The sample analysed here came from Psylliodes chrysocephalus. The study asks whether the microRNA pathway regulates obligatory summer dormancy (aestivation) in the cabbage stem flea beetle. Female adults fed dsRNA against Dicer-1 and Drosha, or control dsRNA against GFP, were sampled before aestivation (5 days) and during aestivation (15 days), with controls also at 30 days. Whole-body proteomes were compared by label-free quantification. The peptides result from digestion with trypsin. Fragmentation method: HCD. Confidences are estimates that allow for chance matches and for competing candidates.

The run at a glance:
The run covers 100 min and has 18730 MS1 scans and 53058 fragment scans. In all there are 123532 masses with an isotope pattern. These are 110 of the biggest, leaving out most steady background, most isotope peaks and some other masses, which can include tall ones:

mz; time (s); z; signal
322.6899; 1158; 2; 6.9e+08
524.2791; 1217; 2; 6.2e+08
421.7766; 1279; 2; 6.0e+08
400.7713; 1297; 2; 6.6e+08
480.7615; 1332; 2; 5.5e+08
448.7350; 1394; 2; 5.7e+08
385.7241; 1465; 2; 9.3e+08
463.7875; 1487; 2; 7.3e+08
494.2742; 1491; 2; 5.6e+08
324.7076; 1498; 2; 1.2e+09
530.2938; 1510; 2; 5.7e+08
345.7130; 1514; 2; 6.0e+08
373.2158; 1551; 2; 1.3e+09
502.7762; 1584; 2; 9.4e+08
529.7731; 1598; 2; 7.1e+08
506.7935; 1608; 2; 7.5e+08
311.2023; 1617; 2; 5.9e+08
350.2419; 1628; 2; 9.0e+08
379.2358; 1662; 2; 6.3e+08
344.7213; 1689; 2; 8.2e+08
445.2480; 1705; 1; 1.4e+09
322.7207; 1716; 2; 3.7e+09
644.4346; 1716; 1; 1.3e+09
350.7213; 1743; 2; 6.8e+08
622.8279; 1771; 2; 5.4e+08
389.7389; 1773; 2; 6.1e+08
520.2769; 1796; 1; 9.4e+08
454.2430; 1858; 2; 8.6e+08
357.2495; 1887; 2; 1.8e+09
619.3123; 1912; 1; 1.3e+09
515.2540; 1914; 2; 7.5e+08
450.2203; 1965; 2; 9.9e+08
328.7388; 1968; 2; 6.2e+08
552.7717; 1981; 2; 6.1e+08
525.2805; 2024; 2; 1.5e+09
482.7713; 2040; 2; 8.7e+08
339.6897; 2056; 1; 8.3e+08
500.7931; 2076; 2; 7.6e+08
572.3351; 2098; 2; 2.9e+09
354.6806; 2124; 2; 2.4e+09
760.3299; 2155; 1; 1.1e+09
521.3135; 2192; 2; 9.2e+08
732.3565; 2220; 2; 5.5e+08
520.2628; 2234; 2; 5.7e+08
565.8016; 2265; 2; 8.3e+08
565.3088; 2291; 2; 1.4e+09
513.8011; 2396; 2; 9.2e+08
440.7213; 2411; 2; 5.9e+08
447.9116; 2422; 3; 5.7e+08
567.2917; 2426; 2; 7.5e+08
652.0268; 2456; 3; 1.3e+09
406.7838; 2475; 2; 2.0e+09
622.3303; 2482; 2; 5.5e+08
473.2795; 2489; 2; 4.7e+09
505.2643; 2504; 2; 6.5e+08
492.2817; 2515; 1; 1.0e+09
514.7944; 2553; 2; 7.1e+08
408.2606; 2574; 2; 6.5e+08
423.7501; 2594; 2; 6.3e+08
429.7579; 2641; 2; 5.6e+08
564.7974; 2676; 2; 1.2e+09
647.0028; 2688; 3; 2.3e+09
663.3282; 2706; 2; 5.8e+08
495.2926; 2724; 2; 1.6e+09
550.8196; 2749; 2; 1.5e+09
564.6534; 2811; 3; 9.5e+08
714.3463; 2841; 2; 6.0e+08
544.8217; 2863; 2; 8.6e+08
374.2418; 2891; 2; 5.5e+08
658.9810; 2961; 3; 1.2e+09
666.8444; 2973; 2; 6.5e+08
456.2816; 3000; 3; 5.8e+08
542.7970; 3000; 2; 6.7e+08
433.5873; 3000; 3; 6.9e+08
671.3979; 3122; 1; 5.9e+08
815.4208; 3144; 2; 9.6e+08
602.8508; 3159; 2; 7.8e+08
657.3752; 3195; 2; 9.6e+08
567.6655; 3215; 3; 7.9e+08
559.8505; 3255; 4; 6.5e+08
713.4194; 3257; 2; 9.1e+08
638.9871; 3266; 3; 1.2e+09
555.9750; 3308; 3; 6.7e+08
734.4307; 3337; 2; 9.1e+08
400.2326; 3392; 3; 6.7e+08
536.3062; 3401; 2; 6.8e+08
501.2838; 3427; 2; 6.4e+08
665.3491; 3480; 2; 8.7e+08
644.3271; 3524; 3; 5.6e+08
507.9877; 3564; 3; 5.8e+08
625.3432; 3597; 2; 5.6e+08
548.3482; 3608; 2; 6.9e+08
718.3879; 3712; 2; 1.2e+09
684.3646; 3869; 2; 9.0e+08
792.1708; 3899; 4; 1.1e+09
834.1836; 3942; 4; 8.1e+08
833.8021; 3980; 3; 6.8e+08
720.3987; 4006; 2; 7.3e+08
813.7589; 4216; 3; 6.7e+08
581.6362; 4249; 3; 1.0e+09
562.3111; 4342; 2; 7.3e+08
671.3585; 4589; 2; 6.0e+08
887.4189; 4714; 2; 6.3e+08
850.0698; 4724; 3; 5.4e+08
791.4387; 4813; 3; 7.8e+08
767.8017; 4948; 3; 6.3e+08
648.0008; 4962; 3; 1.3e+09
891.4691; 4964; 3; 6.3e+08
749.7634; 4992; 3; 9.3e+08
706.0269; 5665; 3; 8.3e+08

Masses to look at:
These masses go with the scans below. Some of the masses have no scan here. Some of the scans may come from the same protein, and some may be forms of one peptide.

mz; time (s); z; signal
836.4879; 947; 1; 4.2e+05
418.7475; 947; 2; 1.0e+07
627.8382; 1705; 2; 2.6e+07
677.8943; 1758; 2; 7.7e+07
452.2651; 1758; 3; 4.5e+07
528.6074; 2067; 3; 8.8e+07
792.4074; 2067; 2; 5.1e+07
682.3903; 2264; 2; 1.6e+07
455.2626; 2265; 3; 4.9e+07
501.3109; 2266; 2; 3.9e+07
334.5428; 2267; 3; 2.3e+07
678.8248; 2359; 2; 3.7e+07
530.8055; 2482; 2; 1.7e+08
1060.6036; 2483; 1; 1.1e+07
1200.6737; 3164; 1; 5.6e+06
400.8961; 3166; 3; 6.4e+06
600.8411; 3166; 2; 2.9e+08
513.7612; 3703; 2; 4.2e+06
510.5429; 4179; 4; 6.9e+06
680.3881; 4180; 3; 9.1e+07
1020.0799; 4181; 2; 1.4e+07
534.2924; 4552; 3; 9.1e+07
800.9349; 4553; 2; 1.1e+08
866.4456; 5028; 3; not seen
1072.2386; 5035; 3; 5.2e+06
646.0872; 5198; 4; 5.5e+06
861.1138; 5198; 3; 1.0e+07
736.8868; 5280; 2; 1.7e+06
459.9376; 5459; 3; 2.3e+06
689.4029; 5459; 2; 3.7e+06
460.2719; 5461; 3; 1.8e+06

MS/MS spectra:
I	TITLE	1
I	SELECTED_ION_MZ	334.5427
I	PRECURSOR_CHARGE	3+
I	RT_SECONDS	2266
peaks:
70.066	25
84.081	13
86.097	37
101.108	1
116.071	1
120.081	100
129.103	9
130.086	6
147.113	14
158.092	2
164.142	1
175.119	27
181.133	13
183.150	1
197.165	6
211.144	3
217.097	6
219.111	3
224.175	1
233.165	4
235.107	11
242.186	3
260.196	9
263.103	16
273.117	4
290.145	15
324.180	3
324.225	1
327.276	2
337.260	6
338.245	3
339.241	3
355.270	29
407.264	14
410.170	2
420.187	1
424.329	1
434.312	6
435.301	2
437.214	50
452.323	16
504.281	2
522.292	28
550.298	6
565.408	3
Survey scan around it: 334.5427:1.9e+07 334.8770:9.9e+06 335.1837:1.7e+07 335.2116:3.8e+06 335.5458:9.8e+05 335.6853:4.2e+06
Peak identities:
y1 +R	175.119
y2 +D	290.145
y3 +F	437.214
y3++	219.111
y4 +L	550.298
y5++ +P	324.180
b2 +KL	242.186
b3 +I	355.270
b4 +P	452.323
b5 +L	565.408
y1-NH3	158.092
y2-NH3	273.117
y3-NH3	420.187
b2-H2O	224.175
b3-H2O	337.260
b3-NH3	338.245
b4-H2O	434.312
b4-NH3	435.301
a1	101.108
a3	327.276
a4	424.329
int(IP-CO)	183.150
int(IP)	211.144
int(FD-CO)	235.107
int(FD)	263.103
immonium P	70.066
immonium K-NH3	84.081
immonium L/I	86.097
immonium F	120.081
Best candidate: KLIPLFDR (99%)
From: 10 kDa heat shock protein, mitochondrial (PSYICH_LOCUS6026, A0A9P0CV72)

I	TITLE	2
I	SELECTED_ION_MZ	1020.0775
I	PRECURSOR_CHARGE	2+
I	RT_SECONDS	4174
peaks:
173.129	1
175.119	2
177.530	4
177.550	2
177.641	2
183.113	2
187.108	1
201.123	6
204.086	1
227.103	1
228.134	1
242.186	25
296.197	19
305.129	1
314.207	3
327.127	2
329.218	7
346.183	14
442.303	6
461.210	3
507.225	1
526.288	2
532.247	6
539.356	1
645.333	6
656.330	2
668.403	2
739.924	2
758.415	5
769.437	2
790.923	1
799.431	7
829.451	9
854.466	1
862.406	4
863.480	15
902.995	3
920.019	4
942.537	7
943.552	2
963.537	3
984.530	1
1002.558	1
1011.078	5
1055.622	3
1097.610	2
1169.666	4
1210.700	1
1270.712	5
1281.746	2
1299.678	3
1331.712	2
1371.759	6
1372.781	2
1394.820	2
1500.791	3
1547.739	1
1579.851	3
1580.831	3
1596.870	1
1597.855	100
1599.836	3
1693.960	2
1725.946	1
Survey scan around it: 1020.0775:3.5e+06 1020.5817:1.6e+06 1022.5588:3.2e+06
Peak identities:
y1 +R	175.119
y3 +NG	346.183
y4 +D	461.210
y5 +A	532.247
y6 +L	645.333
y7 +L	758.415
y8 +A	829.451
y9 +L	942.537
y10 +L	1055.622
y11 +N	1169.666
y12 +T	1270.712
y13 +T	1371.759
y14 +E	1500.791
y15 +P	1597.855
y15++	799.431
y16 +K	1725.946
y16++	863.480
y17++ +L	920.019
y18++ +S	963.537
b2 +IS	201.123
b3 +L	314.207
b4 +K	442.303
b5 +P	539.356
b6 +E	668.403
b7 +T	769.437
b9 +TN	984.530
b10 +L	1097.610
b11 +L	1210.700
b12 +A	1281.746
b13 +L	1394.820
b16 +LAD	1693.960
y15-H2O	1579.851
y15-NH3	1580.831
y15-NH3++	790.923
y16-H2O++	854.466
b2-H2O	183.113
b3-H2O	296.197
a2	173.129
prec-H2O++	1011.078
int(PE)	227.103
int(NL)	228.134
int(LK)	242.186
int(SLK)	329.218
int(PETTNL)	656.330
Best candidate: ISLKPETTNLLALLADNGR (99%)
From: Oligomycin sensitivity conferral protein (PSYICH_LOCUS4849, A0A9P0CPJ2)

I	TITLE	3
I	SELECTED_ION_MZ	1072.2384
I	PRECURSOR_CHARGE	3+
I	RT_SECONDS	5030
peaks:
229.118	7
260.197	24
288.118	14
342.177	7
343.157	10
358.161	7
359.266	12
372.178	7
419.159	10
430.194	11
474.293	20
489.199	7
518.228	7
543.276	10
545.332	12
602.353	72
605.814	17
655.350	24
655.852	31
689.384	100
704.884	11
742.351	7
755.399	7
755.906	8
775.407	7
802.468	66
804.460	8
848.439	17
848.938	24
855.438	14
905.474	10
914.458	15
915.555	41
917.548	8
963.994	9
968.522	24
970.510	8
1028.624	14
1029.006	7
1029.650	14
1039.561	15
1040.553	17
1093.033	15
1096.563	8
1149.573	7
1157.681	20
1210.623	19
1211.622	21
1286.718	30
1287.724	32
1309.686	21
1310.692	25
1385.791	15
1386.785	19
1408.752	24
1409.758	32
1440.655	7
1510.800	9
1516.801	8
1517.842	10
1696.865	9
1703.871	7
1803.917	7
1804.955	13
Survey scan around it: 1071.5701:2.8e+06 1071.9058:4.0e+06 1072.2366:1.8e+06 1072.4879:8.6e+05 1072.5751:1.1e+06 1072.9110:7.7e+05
Peak identities: no assignments
Best candidate: no peptide assigned
Some peaks fit a peptide that may have been co-isolated: AAYPTHTIIAGNVVTGEMVEELILSGADVIK (3+, m/z 1071.23): y2 260.197, y3 359.266, y4 474.293, y5 545.332, y6 602.353, y7 689.384, b7 742.351, y8 802.468, b8 855.438, y9 915.555, b9 968.522, b10 1039.561, y11 1157.681, b12 1210.623, y12 1286.718, b13 1309.686, y13 1385.791, b14 1408.752

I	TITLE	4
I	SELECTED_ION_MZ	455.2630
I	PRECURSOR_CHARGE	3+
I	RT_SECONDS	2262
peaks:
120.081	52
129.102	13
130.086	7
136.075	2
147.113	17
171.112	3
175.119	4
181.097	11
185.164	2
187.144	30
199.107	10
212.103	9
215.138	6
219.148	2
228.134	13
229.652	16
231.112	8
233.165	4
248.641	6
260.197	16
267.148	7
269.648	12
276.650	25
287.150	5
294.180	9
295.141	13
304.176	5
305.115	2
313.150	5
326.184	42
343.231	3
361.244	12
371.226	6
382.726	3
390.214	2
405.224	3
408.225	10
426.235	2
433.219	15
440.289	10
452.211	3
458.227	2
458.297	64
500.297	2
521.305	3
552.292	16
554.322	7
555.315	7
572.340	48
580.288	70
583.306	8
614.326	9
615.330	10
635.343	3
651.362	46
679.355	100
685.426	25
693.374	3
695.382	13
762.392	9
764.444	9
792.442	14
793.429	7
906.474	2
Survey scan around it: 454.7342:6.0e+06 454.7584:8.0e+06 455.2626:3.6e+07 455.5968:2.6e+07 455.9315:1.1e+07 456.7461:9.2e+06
Peak identities:
y1 +K	147.113
y2 +I	260.197
y3 +T	361.244
y4 +P	458.297
y4++	229.652
y5 +N	572.340
y6 +I	685.426
b2 +FR	304.176
b3 +E	433.219
b4 +F	580.288
b5 +V	679.355
b6 +I	792.442
y1-H2O	129.102
y1-NH3	130.086
y3-H2O	343.231
y4-H2O	440.289
y5-NH3	555.315
b2-NH3	287.150
a3	405.224
a4	552.292
a5	651.362
a6	764.444
int(PT-CO)	171.112
int(PT-H2O)	181.097
int(TI-CO)	187.144
int(PT)	199.107
int(NP)	212.103
int(TI)	215.138
int(IN)	228.134
int(NPT-H2O)	295.141
int(NPT)	313.150
int(INPT)	426.235
immonium F	120.081
Best candidate: FREFVINPTIK (99%)
From: Oligomycin sensitivity conferral protein (PSYICH_LOCUS4849, A0A9P0CPJ2)

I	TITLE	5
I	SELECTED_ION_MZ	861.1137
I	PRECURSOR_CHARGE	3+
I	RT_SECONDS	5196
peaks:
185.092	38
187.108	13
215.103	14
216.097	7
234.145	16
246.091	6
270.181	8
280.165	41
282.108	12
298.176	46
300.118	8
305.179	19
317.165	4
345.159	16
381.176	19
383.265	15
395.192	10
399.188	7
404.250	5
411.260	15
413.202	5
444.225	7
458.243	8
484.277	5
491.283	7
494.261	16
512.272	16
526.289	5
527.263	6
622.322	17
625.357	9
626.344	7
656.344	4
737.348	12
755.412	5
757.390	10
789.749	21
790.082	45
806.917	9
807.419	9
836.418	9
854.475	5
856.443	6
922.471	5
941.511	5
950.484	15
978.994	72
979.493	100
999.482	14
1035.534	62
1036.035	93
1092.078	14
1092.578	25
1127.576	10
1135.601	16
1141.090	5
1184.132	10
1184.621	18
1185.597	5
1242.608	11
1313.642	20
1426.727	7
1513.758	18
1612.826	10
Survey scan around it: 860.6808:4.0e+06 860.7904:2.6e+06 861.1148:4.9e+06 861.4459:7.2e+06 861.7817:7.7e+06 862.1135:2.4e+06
Peak identities:
y2 +SK	234.145
y3 +A	305.179
y4 +V	404.250
y5 +S	491.283
y6 +M	622.322
y7 +D	737.348
y8 +V	836.418
y9 +Y	999.482
y10 +K	1127.576
y11 +D	1242.608
y12 +A	1313.642
y13 +I	1426.727
y14 +S	1513.758
y14++	757.390
y15 +V	1612.826
y15++	806.917
y16++ +V	856.443
y18++ +GM	950.484
y19++ +G	978.994
y20++ +I	1035.534
y21++ +I	1092.078
y22++ +S	1135.601
y23+++ +P	789.749
b2 +VD	215.103
b4 +PS	399.188
b5 +I	512.272
b6 +I	625.357
b4-H2O	381.176
b5-H2O	494.261
a2	187.108
a5	484.277
int(PS)	185.092
int(GGM)	246.091
int(PSI-H2O)	280.165
int(DPS-H2O)	282.108
int(PSI)	298.176
int(DPS)	300.118
int(GGMV)	345.159
int(PSII)	411.260
int(DPSI)	413.202
y23+++ iso1	790.082
y15++ iso1	807.419
y19++ iso1	979.493
y20++ iso1	1036.035
y21++ iso1	1092.578
Best candidate: VDPSIIGGMVVSIADKYVDMSVASK (99%)
From: Oligomycin sensitivity conferral protein (PSYICH_LOCUS4849, A0A9P0CPJ2)

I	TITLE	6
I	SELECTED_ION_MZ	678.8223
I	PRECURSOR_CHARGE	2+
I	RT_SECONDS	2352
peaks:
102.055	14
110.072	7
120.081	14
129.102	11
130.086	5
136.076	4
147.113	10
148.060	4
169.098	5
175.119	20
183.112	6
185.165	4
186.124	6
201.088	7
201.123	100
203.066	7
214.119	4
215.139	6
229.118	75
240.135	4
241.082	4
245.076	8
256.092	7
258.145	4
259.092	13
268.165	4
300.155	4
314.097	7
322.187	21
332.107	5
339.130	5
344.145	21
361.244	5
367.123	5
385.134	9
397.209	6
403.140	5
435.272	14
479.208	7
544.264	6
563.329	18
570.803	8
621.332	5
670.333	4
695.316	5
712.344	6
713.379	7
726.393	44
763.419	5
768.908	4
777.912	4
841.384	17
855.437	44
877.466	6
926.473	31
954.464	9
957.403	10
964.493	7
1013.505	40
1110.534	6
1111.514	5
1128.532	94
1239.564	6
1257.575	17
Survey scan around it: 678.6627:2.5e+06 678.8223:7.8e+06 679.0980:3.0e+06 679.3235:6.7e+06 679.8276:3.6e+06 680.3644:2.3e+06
Peak identities:
y1 +R	175.119
y2 +F	322.187
y3 +I	435.272
y4 +Q	563.329
y5 +Y	726.393
y6 +E	855.437
y7 +A	926.473
y8 +S	1013.505
y9 +D	1128.532
y10 +E	1257.575
b2 +VE	229.118
b3 +D	344.145
y9-NH3	1111.514
y10-H2O	1239.564
a2	201.123
int(AE)	201.088
int(DS)	203.066
int(ED)	245.076
int(EDS-H2O)	314.097
int(EDS)	332.107
immonium E	102.055
immonium F	120.081
immonium Y	136.076
Best candidate: VEDSAEYQIFR (99%)
From: 10 kDa heat shock protein, mitochondrial (PSYICH_LOCUS6026, A0A9P0CV72)

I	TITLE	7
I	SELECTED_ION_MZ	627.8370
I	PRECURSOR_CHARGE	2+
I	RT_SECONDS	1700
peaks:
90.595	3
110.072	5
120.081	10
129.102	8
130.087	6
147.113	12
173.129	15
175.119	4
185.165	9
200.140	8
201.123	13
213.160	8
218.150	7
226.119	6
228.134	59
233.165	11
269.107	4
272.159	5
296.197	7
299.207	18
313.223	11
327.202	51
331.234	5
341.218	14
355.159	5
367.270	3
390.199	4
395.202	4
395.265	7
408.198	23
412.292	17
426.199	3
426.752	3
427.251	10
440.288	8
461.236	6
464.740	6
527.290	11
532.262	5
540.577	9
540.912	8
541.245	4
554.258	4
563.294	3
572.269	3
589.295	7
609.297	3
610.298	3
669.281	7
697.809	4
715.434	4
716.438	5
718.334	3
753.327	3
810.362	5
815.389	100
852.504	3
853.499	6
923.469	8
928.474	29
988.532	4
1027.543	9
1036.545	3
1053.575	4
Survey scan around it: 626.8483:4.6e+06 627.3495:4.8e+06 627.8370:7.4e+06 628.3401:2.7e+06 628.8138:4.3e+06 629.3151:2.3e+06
Peak identities:
y1 +K	147.113
y3 +QD	390.199
y4 +A	461.236
y5 +Q	589.295
y6 +E	718.334
y7 +P	815.389
y7++	408.198
y8 +L	928.474
y8++	464.740
y9 +V	1027.543
b3 +GGI	228.134
b4 +V	327.202
b5 +L	440.288
y1-H2O	129.102
y1-NH3	130.087
y5-NH3	572.269
a3	200.140
a4	299.207
a5	412.292
int(IV-CO)	185.165
int(IV)	213.160
int(PEQ)	355.159
int(PEQA)	426.199
int(PEQAQ)	554.258
int(PEQAQD)	669.281
Best candidate: GGIVLPEQAQDK (99%)
From: 10 kDa heat shock protein, mitochondrial (PSYICH_LOCUS6026, A0A9P0CV72)
Probable second peptide in the scan: SLAEHAVVDLAK (2+, m/z 626.85): b2 201.123, y2 218.150, b3 272.159, y3 331.234, b6 609.297, y7 715.434

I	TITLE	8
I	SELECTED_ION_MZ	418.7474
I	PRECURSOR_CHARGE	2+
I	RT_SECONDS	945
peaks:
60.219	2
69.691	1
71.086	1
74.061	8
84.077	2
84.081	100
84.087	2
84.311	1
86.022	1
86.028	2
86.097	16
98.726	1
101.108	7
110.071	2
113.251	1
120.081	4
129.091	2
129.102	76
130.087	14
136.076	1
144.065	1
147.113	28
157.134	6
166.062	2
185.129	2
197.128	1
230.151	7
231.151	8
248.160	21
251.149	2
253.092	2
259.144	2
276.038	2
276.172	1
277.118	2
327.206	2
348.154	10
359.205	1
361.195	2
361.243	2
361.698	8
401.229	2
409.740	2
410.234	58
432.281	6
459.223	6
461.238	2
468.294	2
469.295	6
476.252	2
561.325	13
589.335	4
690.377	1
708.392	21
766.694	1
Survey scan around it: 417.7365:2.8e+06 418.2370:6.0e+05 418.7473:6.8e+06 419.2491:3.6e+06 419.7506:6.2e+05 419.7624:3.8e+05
Peak identities:
y1 +K	147.113
y2 +T	248.160
y3 +I	361.243
y4 +A	432.281
y5 +E	561.325
y6 +F	708.392
b2 +KF	276.172
b4 +EA	476.252
b5 +I	589.335
b6 +T	690.377
y1-H2O	129.102
y1-NH3	130.087
y2-H2O	230.151
b2-NH3	259.144
b4-NH3	459.223
a1	101.108
prec-H2O++	409.740
prec-NH3++	410.234
int(AI-CO)	157.134
int(AI)	185.129
int(FE)	277.118
int(FEA)	348.154
int(FEAI)	461.238
immonium T	74.061
immonium K-NH3	84.081
immonium L/I	86.097
immonium F	120.081
Best candidate: KFEAITK (99%)
From: 10 kDa heat shock protein, mitochondrial (PSYICH_LOCUS6026, A0A9P0CV72)

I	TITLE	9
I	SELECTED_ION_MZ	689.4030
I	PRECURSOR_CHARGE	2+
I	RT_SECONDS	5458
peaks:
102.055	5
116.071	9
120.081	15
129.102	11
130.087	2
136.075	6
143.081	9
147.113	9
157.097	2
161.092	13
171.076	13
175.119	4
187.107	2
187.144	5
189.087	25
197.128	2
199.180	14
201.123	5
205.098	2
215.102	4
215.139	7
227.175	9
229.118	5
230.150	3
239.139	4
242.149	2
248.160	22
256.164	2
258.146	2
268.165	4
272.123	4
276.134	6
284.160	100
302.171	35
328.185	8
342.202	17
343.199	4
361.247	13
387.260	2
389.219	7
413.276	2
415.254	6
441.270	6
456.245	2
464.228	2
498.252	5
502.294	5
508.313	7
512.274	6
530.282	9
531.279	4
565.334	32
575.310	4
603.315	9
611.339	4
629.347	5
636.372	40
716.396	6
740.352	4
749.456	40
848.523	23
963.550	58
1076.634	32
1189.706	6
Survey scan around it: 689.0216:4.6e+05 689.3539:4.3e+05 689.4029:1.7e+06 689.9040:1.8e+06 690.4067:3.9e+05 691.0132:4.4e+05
Peak identities:
y1 +K	147.113
y2 +T	248.160
y3 +I	361.247
y4 +F	508.313
y5 +G	565.334
y6 +A	636.372
y7 +L	749.456
y8 +V	848.523
y9 +D	963.550
y10 +L	1076.634
b2 +ST	189.087
b3 +L	302.171
b4 +L	415.254
b5 +D	530.282
b6 +V	629.347
y1-H2O	129.102
y1-NH3	130.087
y2-H2O	230.150
b2-H2O	171.076
b3-H2O	284.160
b5-H2O	512.274
b6-H2O	611.339
a2	161.092
a4	387.260
int(DV-CO)	187.107
int(TL-CO)	187.144
int(TL-H2O)	197.128
int(LL-CO)	199.180
int(LD-CO)	201.123
int(GF)	205.098
int(DV)	215.102
int(TL)	215.139
int(LL)	227.175
int(LD)	229.118
int(LAG)	242.149
int(AGF)	276.134
int(LDV)	328.185
int(LLD)	342.202
int(LAGF)	389.219
int(LLDV)	441.270
immonium F	120.081
Best candidate: STLLDVLAGFITK (99%)
From: ABC transporter domain-containing protein (PSYICH_LOCUS11696, A0A9P0D1Z5)

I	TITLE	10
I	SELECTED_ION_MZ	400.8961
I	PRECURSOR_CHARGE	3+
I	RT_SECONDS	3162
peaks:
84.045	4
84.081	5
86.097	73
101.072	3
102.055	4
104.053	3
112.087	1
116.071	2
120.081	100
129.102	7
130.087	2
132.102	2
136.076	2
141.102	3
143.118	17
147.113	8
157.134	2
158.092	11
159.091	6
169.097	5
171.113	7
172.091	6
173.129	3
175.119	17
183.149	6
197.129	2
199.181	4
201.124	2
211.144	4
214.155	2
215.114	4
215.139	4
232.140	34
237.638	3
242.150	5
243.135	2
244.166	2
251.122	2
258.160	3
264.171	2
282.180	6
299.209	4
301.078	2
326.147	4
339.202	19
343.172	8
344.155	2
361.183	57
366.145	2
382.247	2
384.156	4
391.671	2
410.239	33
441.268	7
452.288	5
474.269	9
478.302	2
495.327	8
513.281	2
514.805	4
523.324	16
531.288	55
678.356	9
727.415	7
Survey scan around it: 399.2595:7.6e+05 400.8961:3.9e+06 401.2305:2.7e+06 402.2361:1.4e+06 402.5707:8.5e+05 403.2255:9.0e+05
Peak identities:
y1 +R	175.119
y2 +G	232.140
y3 +E	361.183
y4 +I	474.269
y4++	237.638
y5 +G	531.288
y6 +F	678.356
b2 +AP	169.097
b3 +I	282.180
b4 +Q	410.239
b5 +I	523.324
b7 +FG	727.415
y1-NH3	158.092
y2-NH3	215.114
y3-H2O	343.172
y3-NH3	344.155
y3-H2O++	172.091
y5-H2O	513.281
b3-H2O	264.171
a2	141.102
a4	382.247
a5	495.327
int(GI-CO)	143.118
int(GI)	171.113
int(PI-CO)	183.149
int(PI)	211.144
int(IQ-CO)	214.155
int(IE-CO)	215.139
int(IQ)	242.150
int(IE)	243.135
int(PIQ)	339.202
int(PIQI)	452.288
immonium E-H2O	84.045
immonium L/I	86.097
immonium Q	101.072
immonium E	102.055
immonium R-NH3	112.087
immonium F	120.081
Best candidate: APIQIFGIEGR (99%)
From: Oligomycin sensitivity conferral protein (PSYICH_LOCUS4849, A0A9P0CPJ2)

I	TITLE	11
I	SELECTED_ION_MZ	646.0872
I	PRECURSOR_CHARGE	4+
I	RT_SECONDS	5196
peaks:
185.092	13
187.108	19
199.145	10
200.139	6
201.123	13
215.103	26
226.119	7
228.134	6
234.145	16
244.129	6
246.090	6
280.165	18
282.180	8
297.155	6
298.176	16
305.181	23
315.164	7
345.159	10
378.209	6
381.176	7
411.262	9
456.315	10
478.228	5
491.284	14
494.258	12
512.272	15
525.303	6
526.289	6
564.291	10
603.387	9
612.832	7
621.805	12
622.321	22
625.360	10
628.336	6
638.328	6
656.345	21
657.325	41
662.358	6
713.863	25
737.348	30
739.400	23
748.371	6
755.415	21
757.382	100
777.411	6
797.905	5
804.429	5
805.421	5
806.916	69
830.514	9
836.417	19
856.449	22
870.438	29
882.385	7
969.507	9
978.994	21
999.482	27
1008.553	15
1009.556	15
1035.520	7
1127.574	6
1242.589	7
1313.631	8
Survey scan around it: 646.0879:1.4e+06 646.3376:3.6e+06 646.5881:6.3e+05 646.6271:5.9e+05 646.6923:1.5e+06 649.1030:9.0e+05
The same neutral mass as scan 5, at another charge and at about the same time. The peaks in common include that scan's y9, y10, y11, y12, y14++, y15++, y16++ and y19++.
Peak identities:
y2 +SK	234.145
y3 +A	305.181
y5 +SV	491.284
y6 +M	622.321
y7 +D	737.348
y8 +V	836.417
y9 +Y	999.482
y10 +K	1127.574
y10++	564.291
y11 +D	1242.589
y11++	621.805
y12 +A	1313.631
y12++	657.325
y13++ +I	713.863
y14++ +S	757.382
y15++ +V	806.916
y16++ +V	856.449
y19++ +GGM	978.994
b2 +VD	215.103
b5 +PSI	512.272
b6 +I	625.360
b8 +GG	739.400
b9 +M	870.438
b10 +V	969.507
y14-H2O++	748.371
y15-H2O++	797.905
b4-H2O	381.176
b5-H2O	494.258
a2	187.108
int(PS)	185.092
int(VV)	199.145
int(SI)	201.123
int(IGG)	228.134
int(DK)	244.129
int(GGM)	246.090
int(PSI-H2O)	280.165
int(PSI)	298.176
int(ADK)	315.164
int(GGMV)	345.159
int(PSII)	411.262
int(ADKY)	478.228
int(PSIIGG)	525.303
Best candidate: VDPSIIGGMVVSIADKYVDMSVASK (99%)
From: Oligomycin sensitivity conferral protein (PSYICH_LOCUS4849, A0A9P0CPJ2)

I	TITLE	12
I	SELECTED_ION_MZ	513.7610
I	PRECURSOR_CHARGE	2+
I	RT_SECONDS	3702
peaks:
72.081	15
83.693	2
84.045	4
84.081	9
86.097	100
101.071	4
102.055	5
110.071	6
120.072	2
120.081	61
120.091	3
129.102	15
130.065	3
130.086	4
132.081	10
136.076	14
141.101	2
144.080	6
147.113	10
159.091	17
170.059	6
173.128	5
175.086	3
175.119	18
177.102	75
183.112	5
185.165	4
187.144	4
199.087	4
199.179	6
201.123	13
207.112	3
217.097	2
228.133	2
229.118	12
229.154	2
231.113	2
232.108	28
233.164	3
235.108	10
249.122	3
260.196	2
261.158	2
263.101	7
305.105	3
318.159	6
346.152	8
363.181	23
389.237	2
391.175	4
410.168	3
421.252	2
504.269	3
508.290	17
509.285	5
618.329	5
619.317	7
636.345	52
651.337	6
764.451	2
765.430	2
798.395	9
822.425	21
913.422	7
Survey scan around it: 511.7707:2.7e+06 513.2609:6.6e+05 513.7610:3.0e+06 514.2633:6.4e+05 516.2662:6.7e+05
Peak identities:
y1 +K	147.113
y3 +LE	389.237
y4 +D	504.269
y5 +F	651.337
y6 +F	798.395
y7 +D	913.422
b2 +ID	229.118
y1-H2O	129.102
y1-NH3	130.086
a2	201.123
int(DFF)	410.168
immonium E-H2O	84.045
immonium K-NH3	84.081
immonium L/I	86.097
immonium E	102.055
immonium F	120.081
Best candidate: IDFFDLEK (99%)
From: Uncharacterized protein (PSYICH_LOCUS8736, A0A9P0GF17)

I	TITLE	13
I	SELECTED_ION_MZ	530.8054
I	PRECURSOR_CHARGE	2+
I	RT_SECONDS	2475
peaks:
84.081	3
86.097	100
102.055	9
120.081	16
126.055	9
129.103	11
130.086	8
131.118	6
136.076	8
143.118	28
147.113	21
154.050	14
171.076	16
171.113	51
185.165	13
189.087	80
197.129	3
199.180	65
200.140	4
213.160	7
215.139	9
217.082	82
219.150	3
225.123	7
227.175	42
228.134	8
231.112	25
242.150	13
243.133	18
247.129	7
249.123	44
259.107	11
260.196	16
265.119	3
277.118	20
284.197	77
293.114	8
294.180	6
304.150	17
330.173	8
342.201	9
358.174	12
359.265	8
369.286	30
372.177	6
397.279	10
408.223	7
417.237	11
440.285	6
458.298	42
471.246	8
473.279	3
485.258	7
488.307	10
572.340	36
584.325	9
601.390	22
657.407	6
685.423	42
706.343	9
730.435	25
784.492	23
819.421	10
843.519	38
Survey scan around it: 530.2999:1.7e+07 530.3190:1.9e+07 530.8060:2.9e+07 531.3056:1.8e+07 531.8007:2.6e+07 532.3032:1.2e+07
Relative to scan 4, this peptide measures about 303.17 Da lighter. The peaks in common include that scan's y1, y2, y4, y5 and y6. Shifted by that mass: scan 4's b4 to 277.118 (b2 here).
Peak identities:
y1 +K	147.113
y2 +I	260.196
y4 +PT	458.298
y5 +N	572.340
y6 +I	685.423
y7 +V	784.492
b2 +EF	277.118
y1-H2O	129.103
y1-NH3	130.086
y4-H2O	440.285
b2-H2O	259.107
b3-H2O	358.174
a1	102.055
a2	249.123
immonium K-NH3	84.081
immonium L/I	86.097
immonium F	120.081
Best candidate: EFVINPTIK (99%)
From: Oligomycin sensitivity conferral protein (PSYICH_LOCUS4849, A0A9P0CPJ2)

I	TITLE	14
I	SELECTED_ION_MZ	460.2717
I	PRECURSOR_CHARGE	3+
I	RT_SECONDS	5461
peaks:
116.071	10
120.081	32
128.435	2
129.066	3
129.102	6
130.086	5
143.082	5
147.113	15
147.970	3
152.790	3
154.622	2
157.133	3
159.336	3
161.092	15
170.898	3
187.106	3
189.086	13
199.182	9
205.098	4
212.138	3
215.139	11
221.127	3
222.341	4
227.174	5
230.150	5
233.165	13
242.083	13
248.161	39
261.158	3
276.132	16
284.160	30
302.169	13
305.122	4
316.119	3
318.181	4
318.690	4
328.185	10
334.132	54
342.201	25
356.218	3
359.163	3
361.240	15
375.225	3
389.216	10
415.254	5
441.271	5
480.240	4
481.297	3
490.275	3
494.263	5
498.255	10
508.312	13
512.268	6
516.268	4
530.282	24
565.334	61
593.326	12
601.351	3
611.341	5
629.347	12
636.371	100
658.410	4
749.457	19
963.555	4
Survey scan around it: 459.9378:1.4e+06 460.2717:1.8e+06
Peak identities:
y1 +K	147.113
y2 +T	248.161
y3 +I	361.240
y4 +F	508.312
y5 +G	565.334
y6 +A	636.371
y6++	318.690
y7 +L	749.457
y7++	375.225
y9 +DV	963.555
b2 +ST	189.086
b3 +L	302.169
b4 +L	415.254
b5 +D	530.282
b6 +V	629.347
y1-H2O	129.102
y1-NH3	130.086
y2-H2O	230.150
y2-NH3++	116.071
b3-H2O	284.160
b5-H2O	512.268
b6-H2O	611.341
a2	161.092
a6	601.351
int(AG)	129.066
int(LL-CO)	199.182
int(GF)	205.098
int(TL)	215.139
int(LL)	227.174
int(FI-CO)	233.165
int(FI)	261.158
int(AGF)	276.132
int(GFI)	318.181
int(LDV)	328.185
int(LLD)	342.201
int(LAGF)	389.216
int(LLDV)	441.271
immonium F	120.081
Best candidate: STLLDVLAGFITK selected as M+1 (99%)
From: ABC transporter domain-containing protein (PSYICH_LOCUS11696, A0A9P0D1Z5)

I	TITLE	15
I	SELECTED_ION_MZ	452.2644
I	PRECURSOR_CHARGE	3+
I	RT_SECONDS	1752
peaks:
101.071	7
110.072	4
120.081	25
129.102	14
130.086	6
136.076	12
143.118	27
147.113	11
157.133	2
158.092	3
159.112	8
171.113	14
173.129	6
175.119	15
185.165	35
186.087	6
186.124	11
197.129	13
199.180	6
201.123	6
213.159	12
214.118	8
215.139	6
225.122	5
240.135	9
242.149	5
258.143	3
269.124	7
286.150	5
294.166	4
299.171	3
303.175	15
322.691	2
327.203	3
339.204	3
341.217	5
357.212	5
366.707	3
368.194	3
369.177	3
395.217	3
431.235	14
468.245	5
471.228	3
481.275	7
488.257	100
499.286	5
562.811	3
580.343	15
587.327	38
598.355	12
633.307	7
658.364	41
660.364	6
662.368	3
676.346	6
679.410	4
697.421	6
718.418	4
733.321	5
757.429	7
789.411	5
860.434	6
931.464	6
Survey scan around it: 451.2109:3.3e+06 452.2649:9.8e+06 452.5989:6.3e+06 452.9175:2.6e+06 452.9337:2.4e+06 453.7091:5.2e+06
Peak identities:
y1 +R	175.119
y3 +GA	303.175
y4 +Q	431.235
y5 +G	488.257
y6 +V	587.327
y6++	294.166
y7 +A	658.364
y8 +V	757.429
b2 +VL	213.159
b3 +Q	341.217
b5 +GT	499.286
b6 +V	598.355
b7 +V	697.421
y1-NH3	158.092
y3-NH3	286.150
y5-NH3	471.228
y12-H2O++	562.811
b5-H2O	481.275
b6-H2O	580.343
b7-H2O	679.410
a2	185.165
int(VA-CO)	143.118
int(VA)	171.113
int(TV-CO)	173.129
int(QG)	186.087
int(TV)	201.123
int(GTV-H2O)	240.135
int(LQ)	242.149
int(GTV)	258.143
int(LQG)	299.171
int(VAVG)	327.203
int(GTVV)	357.212
immonium Q	101.071
Best candidate: VLQGTVVAVGQGAR (99%)
From: 10 kDa heat shock protein, mitochondrial (PSYICH_LOCUS6026, A0A9P0CV72)

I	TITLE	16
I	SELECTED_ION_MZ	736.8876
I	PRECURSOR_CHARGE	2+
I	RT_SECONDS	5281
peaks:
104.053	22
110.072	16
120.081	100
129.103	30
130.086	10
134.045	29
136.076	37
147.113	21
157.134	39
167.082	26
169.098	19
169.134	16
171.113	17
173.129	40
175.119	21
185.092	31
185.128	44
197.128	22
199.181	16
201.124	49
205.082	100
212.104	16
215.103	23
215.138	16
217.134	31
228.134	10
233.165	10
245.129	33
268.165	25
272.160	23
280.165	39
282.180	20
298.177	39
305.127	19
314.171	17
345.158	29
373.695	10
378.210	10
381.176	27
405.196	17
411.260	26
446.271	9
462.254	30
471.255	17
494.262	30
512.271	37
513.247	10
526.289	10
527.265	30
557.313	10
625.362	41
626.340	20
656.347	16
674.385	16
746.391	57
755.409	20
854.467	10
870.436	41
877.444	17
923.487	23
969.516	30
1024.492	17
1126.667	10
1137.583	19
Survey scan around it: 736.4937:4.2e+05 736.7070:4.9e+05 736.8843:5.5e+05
Relative to scan 5, the neutral mass is about 1108.56 Da lighter. Recurring here: that scan's b2, b5 and b6. Shifted by that mass: scan 5's y11 to 134.045 (y1 here), y12 to 205.082 (y2 here), y14 to 405.196 (y4 here).
Peak identities:
y1 +D	134.045
y2 +A	205.082
y4 +SI	405.196
b2 +VD	215.103
b5 +PSI	512.271
b6 +I	625.362
b9 +GGM	870.436
b10 +V	969.516
b4-H2O	381.176
b5-H2O	494.262
b12-H2O	1137.583
int(IGG)	228.134
int(SIA)	272.160
int(PSI-H2O)	280.165
int(PSI)	298.177
int(GGMV)	345.158
int(PSII)	411.260
immonium M	104.053
Best candidate: VDPSIIGGMVVSIAD (99%)
From: Oligomycin sensitivity conferral protein (PSYICH_LOCUS4849, A0A9P0CPJ2)

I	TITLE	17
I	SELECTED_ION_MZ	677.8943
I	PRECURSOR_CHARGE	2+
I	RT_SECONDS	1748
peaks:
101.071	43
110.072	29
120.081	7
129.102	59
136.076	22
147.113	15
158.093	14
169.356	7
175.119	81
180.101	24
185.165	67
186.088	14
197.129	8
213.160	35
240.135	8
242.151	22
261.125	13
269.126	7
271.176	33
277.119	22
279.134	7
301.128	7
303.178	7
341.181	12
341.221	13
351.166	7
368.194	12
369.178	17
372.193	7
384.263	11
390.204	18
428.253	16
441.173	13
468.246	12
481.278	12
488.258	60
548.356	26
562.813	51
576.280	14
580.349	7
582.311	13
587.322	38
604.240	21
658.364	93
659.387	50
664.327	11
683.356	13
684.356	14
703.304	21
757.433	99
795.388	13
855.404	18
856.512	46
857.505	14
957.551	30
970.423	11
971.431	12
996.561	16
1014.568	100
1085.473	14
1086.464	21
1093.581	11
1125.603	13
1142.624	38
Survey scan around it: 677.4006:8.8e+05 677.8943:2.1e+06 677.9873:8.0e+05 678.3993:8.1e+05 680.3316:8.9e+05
The same neutral mass as scan 15, in a different charge state and at about the same time. The peaks in common include scan 15's b2, b3, y1, y3, y5, y6, y7 and y8.
Peak identities:
y1 +R	175.119
y3 +GA	303.178
y5 +GQ	488.258
y6 +V	587.322
y7 +A	658.364
y8 +V	757.433
y10 +TV	957.551
y11 +G	1014.568
y12 +Q	1142.624
b2 +VL	213.160
b3 +Q	341.221
y1-NH3	158.093
y11-H2O	996.561
y12-NH3	1125.603
y12-H2O++	562.813
b5-H2O	481.278
b6-H2O	580.349
a2	185.165
int(QG)	186.088
int(LQ)	242.151
immonium Q	101.071
Best candidate: VLQGTVVAVGQGAR (99%)
From: 10 kDa heat shock protein, mitochondrial (PSYICH_LOCUS6026, A0A9P0CV72)

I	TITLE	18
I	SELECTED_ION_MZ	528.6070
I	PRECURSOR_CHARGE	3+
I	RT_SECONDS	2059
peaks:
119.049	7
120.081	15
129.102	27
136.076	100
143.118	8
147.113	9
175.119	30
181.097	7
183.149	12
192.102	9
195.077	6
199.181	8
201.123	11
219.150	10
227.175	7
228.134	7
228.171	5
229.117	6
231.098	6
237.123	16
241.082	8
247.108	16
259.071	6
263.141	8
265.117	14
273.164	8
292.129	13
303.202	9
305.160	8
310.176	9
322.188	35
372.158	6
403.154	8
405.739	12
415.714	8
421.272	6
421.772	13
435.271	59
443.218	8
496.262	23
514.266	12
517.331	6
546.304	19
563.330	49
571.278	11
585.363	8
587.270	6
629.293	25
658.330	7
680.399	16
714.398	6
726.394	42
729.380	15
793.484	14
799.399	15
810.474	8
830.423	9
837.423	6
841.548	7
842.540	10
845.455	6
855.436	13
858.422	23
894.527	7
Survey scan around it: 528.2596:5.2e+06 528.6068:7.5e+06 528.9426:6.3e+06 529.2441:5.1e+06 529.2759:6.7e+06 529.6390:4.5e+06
Compared with scan 6, the neutral mass is about 227.17 Da heavier. Shared peaks include scan 6's y1, y2, y3, y4, y5 and y6.
Peak identities:
y1 +R	175.119
y2 +F	322.188
y3 +I	435.271
y4 +Q	563.330
y5 +Y	726.394
y6 +E	855.436
y10++	629.293
b2 +VK	228.171
b7	729.380
b8 +E	858.422
y2-NH3	305.160
y4-NH3	546.304
y6-H2O	837.423
a8	830.423
int(VE-CO)	201.123
int(VE)	229.117
int(YQ)	292.129
immonium F	120.081
immonium Y	136.076
Best candidate: VKVEDSAEYQIFR (99%)
From: 10 kDa heat shock protein, mitochondrial (PSYICH_LOCUS6026, A0A9P0CV72)

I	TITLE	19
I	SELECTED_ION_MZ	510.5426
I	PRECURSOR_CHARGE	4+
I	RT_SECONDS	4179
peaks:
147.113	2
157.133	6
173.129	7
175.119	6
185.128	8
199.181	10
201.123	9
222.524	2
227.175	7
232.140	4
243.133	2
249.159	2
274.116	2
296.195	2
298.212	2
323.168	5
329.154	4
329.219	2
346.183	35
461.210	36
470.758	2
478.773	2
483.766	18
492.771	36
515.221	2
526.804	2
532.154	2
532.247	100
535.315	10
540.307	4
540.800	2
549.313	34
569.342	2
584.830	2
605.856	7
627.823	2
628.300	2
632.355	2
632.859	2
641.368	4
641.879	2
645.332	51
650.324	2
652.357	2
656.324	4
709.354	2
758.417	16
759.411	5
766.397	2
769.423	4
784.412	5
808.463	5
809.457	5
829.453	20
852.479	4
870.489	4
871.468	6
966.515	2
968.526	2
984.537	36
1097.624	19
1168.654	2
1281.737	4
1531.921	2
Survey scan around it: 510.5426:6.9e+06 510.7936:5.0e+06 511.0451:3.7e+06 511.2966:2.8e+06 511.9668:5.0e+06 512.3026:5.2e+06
Same neutral mass as scan 2, at another charge and at about the same time. Recurring here: scan 2's b12, y1, y3, y4, y5, y6, y7 and y8.
Peak identities:
y1 +R	175.119
y2 +G	232.140
y3 +N	346.183
y4 +D	461.210
y5 +A	532.247
y6 +L	645.332
y6++	323.168
y7 +L	758.417
y8 +A	829.453
b2 +IS	201.123
b8	870.489
b9 +N	984.537
b9++	492.771
b10 +L	1097.624
b10++	549.313
b11++ +L	605.856
b12 +A	1281.737
b12++	641.368
y3-NH3	329.154
y5-NH3	515.221
y6-NH3	628.300
b3-H2O	296.195
b8-H2O	852.479
b9-H2O++	483.766
b10-H2O++	540.307
b10-NH3++	540.800
b12-NH3++	632.859
a2	173.129
int(LA-CO)	157.133
int(LA)	185.128
int(LL-CO)	199.181
int(LL)	227.175
int(LLA)	298.212
int(SLK)	329.219
int(PETTNL)	656.324
Best candidate: ISLKPETTNLLALLADNGR (99%)
From: Oligomycin sensitivity conferral protein (PSYICH_LOCUS4849, A0A9P0CPJ2)

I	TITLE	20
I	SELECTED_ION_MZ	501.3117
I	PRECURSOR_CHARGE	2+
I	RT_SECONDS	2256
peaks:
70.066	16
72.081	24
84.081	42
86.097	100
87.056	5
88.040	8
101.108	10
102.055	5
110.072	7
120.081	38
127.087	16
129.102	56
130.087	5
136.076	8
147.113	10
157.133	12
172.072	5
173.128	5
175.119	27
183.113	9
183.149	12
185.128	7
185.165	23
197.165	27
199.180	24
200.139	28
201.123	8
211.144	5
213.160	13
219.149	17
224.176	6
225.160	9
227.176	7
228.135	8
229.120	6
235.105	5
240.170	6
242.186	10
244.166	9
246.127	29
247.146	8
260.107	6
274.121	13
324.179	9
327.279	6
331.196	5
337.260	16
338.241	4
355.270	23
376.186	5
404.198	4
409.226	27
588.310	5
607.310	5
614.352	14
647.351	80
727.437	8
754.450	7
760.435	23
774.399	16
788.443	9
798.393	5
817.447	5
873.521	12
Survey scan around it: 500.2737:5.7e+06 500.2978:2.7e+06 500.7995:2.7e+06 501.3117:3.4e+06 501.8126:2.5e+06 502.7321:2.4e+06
Same neutral mass as scan 1, at another charge and at about the same time. Recurring here: scan 1's b2, b3, y1 and y5++.
Peak identities:
y1 +R	175.119
y5	647.351
y5++	324.179
y6 +I	760.435
y7 +L	873.521
b2 +KL	242.186
b3 +I	355.270
b2-H2O	224.176
b2-NH3	225.160
b3-H2O	337.260
b3-NH3	338.241
a1	101.108
a3	327.279
int(LFD)	376.186
immonium P	70.066
immonium K-NH3	84.081
immonium L/I	86.097
immonium D	88.040
immonium F	120.081
Best candidate: KLIPLFDR (95%)
From: 10 kDa heat shock protein, mitochondrial (PSYICH_LOCUS6026, A0A9P0CV72)

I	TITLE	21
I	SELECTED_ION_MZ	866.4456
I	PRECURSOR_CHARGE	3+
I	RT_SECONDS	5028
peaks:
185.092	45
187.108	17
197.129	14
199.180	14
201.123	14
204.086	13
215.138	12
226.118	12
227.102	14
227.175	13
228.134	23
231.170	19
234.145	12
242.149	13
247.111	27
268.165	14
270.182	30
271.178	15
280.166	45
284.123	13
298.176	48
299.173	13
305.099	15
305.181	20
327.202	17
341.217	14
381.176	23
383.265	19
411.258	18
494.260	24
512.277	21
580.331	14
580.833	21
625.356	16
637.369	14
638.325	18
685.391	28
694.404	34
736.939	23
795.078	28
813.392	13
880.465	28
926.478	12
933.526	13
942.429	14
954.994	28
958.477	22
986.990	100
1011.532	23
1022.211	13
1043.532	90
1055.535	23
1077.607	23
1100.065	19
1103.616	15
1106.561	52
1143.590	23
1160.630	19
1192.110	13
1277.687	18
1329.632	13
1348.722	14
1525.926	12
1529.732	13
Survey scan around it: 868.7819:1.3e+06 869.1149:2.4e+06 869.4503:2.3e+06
Relative to scan 11, this peptide measures about 16.00 Da heavier. Recurring here: scan 11's b5, b6, y2 and y3. Shifted by that mass, divided by the ion's charge: that scan's y6 to 638.325, y12 to 1329.632, y19++ to 986.990.
Peak identities:
y2 +SK	234.145
y3 +A	305.181
y6 +M[+15.9949]SV	638.325
y12	1329.632
y14 +SI	1529.732
y18++	958.477
y19++ +G	986.990
y20++ +I	1043.532
y21++ +I	1100.065
y23++ +PS	1192.110
y23+++	795.078
b5	512.277
b6 +I	625.356
y18-CH4SO++	926.478
y19-CH4SO++	954.994
y20-CH4SO++	1011.532
b4-H2O	381.176
b5-H2O	494.260
a2	187.108
int(IGG)	228.134
int(PSI-H2O)	280.166
int(PSI)	298.176
int(IIGG)	341.217
int(PSII)	411.258
Best candidate: VDPSIIGGMVVSIADKYVDM[+15.9949]SVASK (90%)
From: Oligomycin sensitivity conferral protein (PSYICH_LOCUS4849, A0A9P0CPJ2)

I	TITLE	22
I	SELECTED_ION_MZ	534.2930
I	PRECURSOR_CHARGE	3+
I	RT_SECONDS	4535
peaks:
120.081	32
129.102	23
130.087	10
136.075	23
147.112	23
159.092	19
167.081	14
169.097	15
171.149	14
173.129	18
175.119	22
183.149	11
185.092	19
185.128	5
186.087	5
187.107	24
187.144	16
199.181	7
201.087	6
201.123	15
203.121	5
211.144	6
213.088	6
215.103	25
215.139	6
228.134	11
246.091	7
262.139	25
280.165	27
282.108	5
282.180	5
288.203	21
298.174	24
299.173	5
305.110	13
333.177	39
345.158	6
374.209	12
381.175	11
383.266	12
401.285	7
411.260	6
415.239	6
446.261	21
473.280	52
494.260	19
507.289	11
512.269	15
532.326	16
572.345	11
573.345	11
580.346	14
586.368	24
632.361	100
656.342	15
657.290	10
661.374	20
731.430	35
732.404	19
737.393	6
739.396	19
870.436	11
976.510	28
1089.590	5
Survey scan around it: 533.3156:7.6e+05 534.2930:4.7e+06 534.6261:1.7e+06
Relative to scan 16, the neutral mass is about 128.10 Da heavier. Recurring here: scan 16's b2, b5 and b9. Shifted by that mass: scan 16's y1 to 262.139 (y2 here), y2 to 333.177 (y3 here).
Peak identities:
y1 +K	147.112
y2 +D	262.139
y3 +A	333.177
y4 +I	446.261
y6 +VS	632.361
y7 +V	731.430
y10 +GGM	976.510
y11 +I	1089.590
b2 +VD	215.103
b5 +PSI	512.269
b8 +IGG	739.396
b9 +M	870.436
y1-H2O	129.102
y1-NH3	130.087
b4-H2O	381.175
b5-H2O	494.260
a2	187.107
int(IGG)	228.134
int(GGM)	246.091
int(PSI-H2O)	280.165
int(PSI)	298.174
int(GGMV)	345.158
int(PSII)	411.260
Best candidate: VDPSIIGGMVVSIADK (99%)
From: Oligomycin sensitivity conferral protein (PSYICH_LOCUS4849, A0A9P0CPJ2)

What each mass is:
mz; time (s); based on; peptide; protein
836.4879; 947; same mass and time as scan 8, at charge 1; KFEAITK; 10 kDa heat shock protein, mitochondrial (A0A9P0CV72)
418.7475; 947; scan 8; KFEAITK; 10 kDa heat shock protein, mitochondrial (A0A9P0CV72)
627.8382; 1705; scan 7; GGIVLPEQAQDK; 10 kDa heat shock protein, mitochondrial (A0A9P0CV72)
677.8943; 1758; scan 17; VLQGTVVAVGQGAR; 10 kDa heat shock protein, mitochondrial (A0A9P0CV72)
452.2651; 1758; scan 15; VLQGTVVAVGQGAR; 10 kDa heat shock protein, mitochondrial (A0A9P0CV72)
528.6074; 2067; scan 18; VKVEDSAEYQIFR; 10 kDa heat shock protein, mitochondrial (A0A9P0CV72)
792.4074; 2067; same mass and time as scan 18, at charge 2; VKVEDSAEYQIFR; 10 kDa heat shock protein, mitochondrial (A0A9P0CV72)
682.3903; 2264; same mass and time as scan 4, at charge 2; FREFVINPTIK; Oligomycin sensitivity conferral protein (A0A9P0CPJ2)
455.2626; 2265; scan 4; FREFVINPTIK; Oligomycin sensitivity conferral protein (A0A9P0CPJ2)
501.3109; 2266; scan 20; KLIPLFDR; 10 kDa heat shock protein, mitochondrial (A0A9P0CV72)
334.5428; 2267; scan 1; KLIPLFDR; 10 kDa heat shock protein, mitochondrial (A0A9P0CV72)
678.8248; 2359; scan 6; VEDSAEYQIFR; 10 kDa heat shock protein, mitochondrial (A0A9P0CV72)
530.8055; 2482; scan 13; EFVINPTIK; Oligomycin sensitivity conferral protein (A0A9P0CPJ2)
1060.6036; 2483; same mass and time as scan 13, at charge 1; EFVINPTIK; Oligomycin sensitivity conferral protein (A0A9P0CPJ2)
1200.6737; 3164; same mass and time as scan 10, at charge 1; APIQIFGIEGR; Oligomycin sensitivity conferral protein (A0A9P0CPJ2)
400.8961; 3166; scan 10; APIQIFGIEGR; Oligomycin sensitivity conferral protein (A0A9P0CPJ2)
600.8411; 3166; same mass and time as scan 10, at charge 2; APIQIFGIEGR; Oligomycin sensitivity conferral protein (A0A9P0CPJ2)
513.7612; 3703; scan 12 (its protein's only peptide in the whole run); IDFFDLEK; Uncharacterized protein (A0A9P0GF17) (rests on one peptide)
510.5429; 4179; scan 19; ISLKPETTNLLALLADNGR; Oligomycin sensitivity conferral protein (A0A9P0CPJ2)
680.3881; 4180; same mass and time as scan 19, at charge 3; ISLKPETTNLLALLADNGR; Oligomycin sensitivity conferral protein (A0A9P0CPJ2)
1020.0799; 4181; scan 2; ISLKPETTNLLALLADNGR; Oligomycin sensitivity conferral protein (A0A9P0CPJ2)
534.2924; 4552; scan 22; VDPSIIGGMVVSIADK; Oligomycin sensitivity conferral protein (A0A9P0CPJ2)
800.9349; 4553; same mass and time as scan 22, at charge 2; VDPSIIGGMVVSIADK; Oligomycin sensitivity conferral protein (A0A9P0CPJ2)
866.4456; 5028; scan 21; VDPSIIGGMVVSIADKYVDM[+15.9949]SVASK; Oligomycin sensitivity conferral protein (A0A9P0CPJ2)
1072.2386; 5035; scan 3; no label; -
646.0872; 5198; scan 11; VDPSIIGGMVVSIADKYVDMSVASK; Oligomycin sensitivity conferral protein (A0A9P0CPJ2)
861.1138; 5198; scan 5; VDPSIIGGMVVSIADKYVDMSVASK; Oligomycin sensitivity conferral protein (A0A9P0CPJ2)
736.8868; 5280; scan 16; VDPSIIGGMVVSIAD; Oligomycin sensitivity conferral protein (A0A9P0CPJ2)
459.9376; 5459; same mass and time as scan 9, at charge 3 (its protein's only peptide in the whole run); STLLDVLAGFITK; ABC transporter domain-containing protein (A0A9P0D1Z5) (rests on one peptide)
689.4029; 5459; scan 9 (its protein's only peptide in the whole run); STLLDVLAGFITK; ABC transporter domain-containing protein (A0A9P0D1Z5) (rests on one peptide)
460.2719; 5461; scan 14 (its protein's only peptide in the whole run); STLLDVLAGFITK selected as M+1; ABC transporter domain-containing protein (A0A9P0D1Z5) (rests on one peptide)

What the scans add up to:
- Scans 1, 6, 7, 8, 15, 17, 18 and 20: 6 peptides of 10 kDa heat shock protein, mitochondrial (PSYICH_LOCUS6026, A0A9P0CV72). These scans cover residues 7-14, 19-25, 28-53 and 80-92 of its 101 residues.
- Scans 2, 4, 5, 10, 11, 13, 16, 19, 21 and 22: 7 peptides of Oligomycin sensitivity conferral protein (PSYICH_LOCUS4849, A0A9P0CPJ2). These scans cover residues 25-35, 70-80, 95-113 and 173-197 of its 209 residues.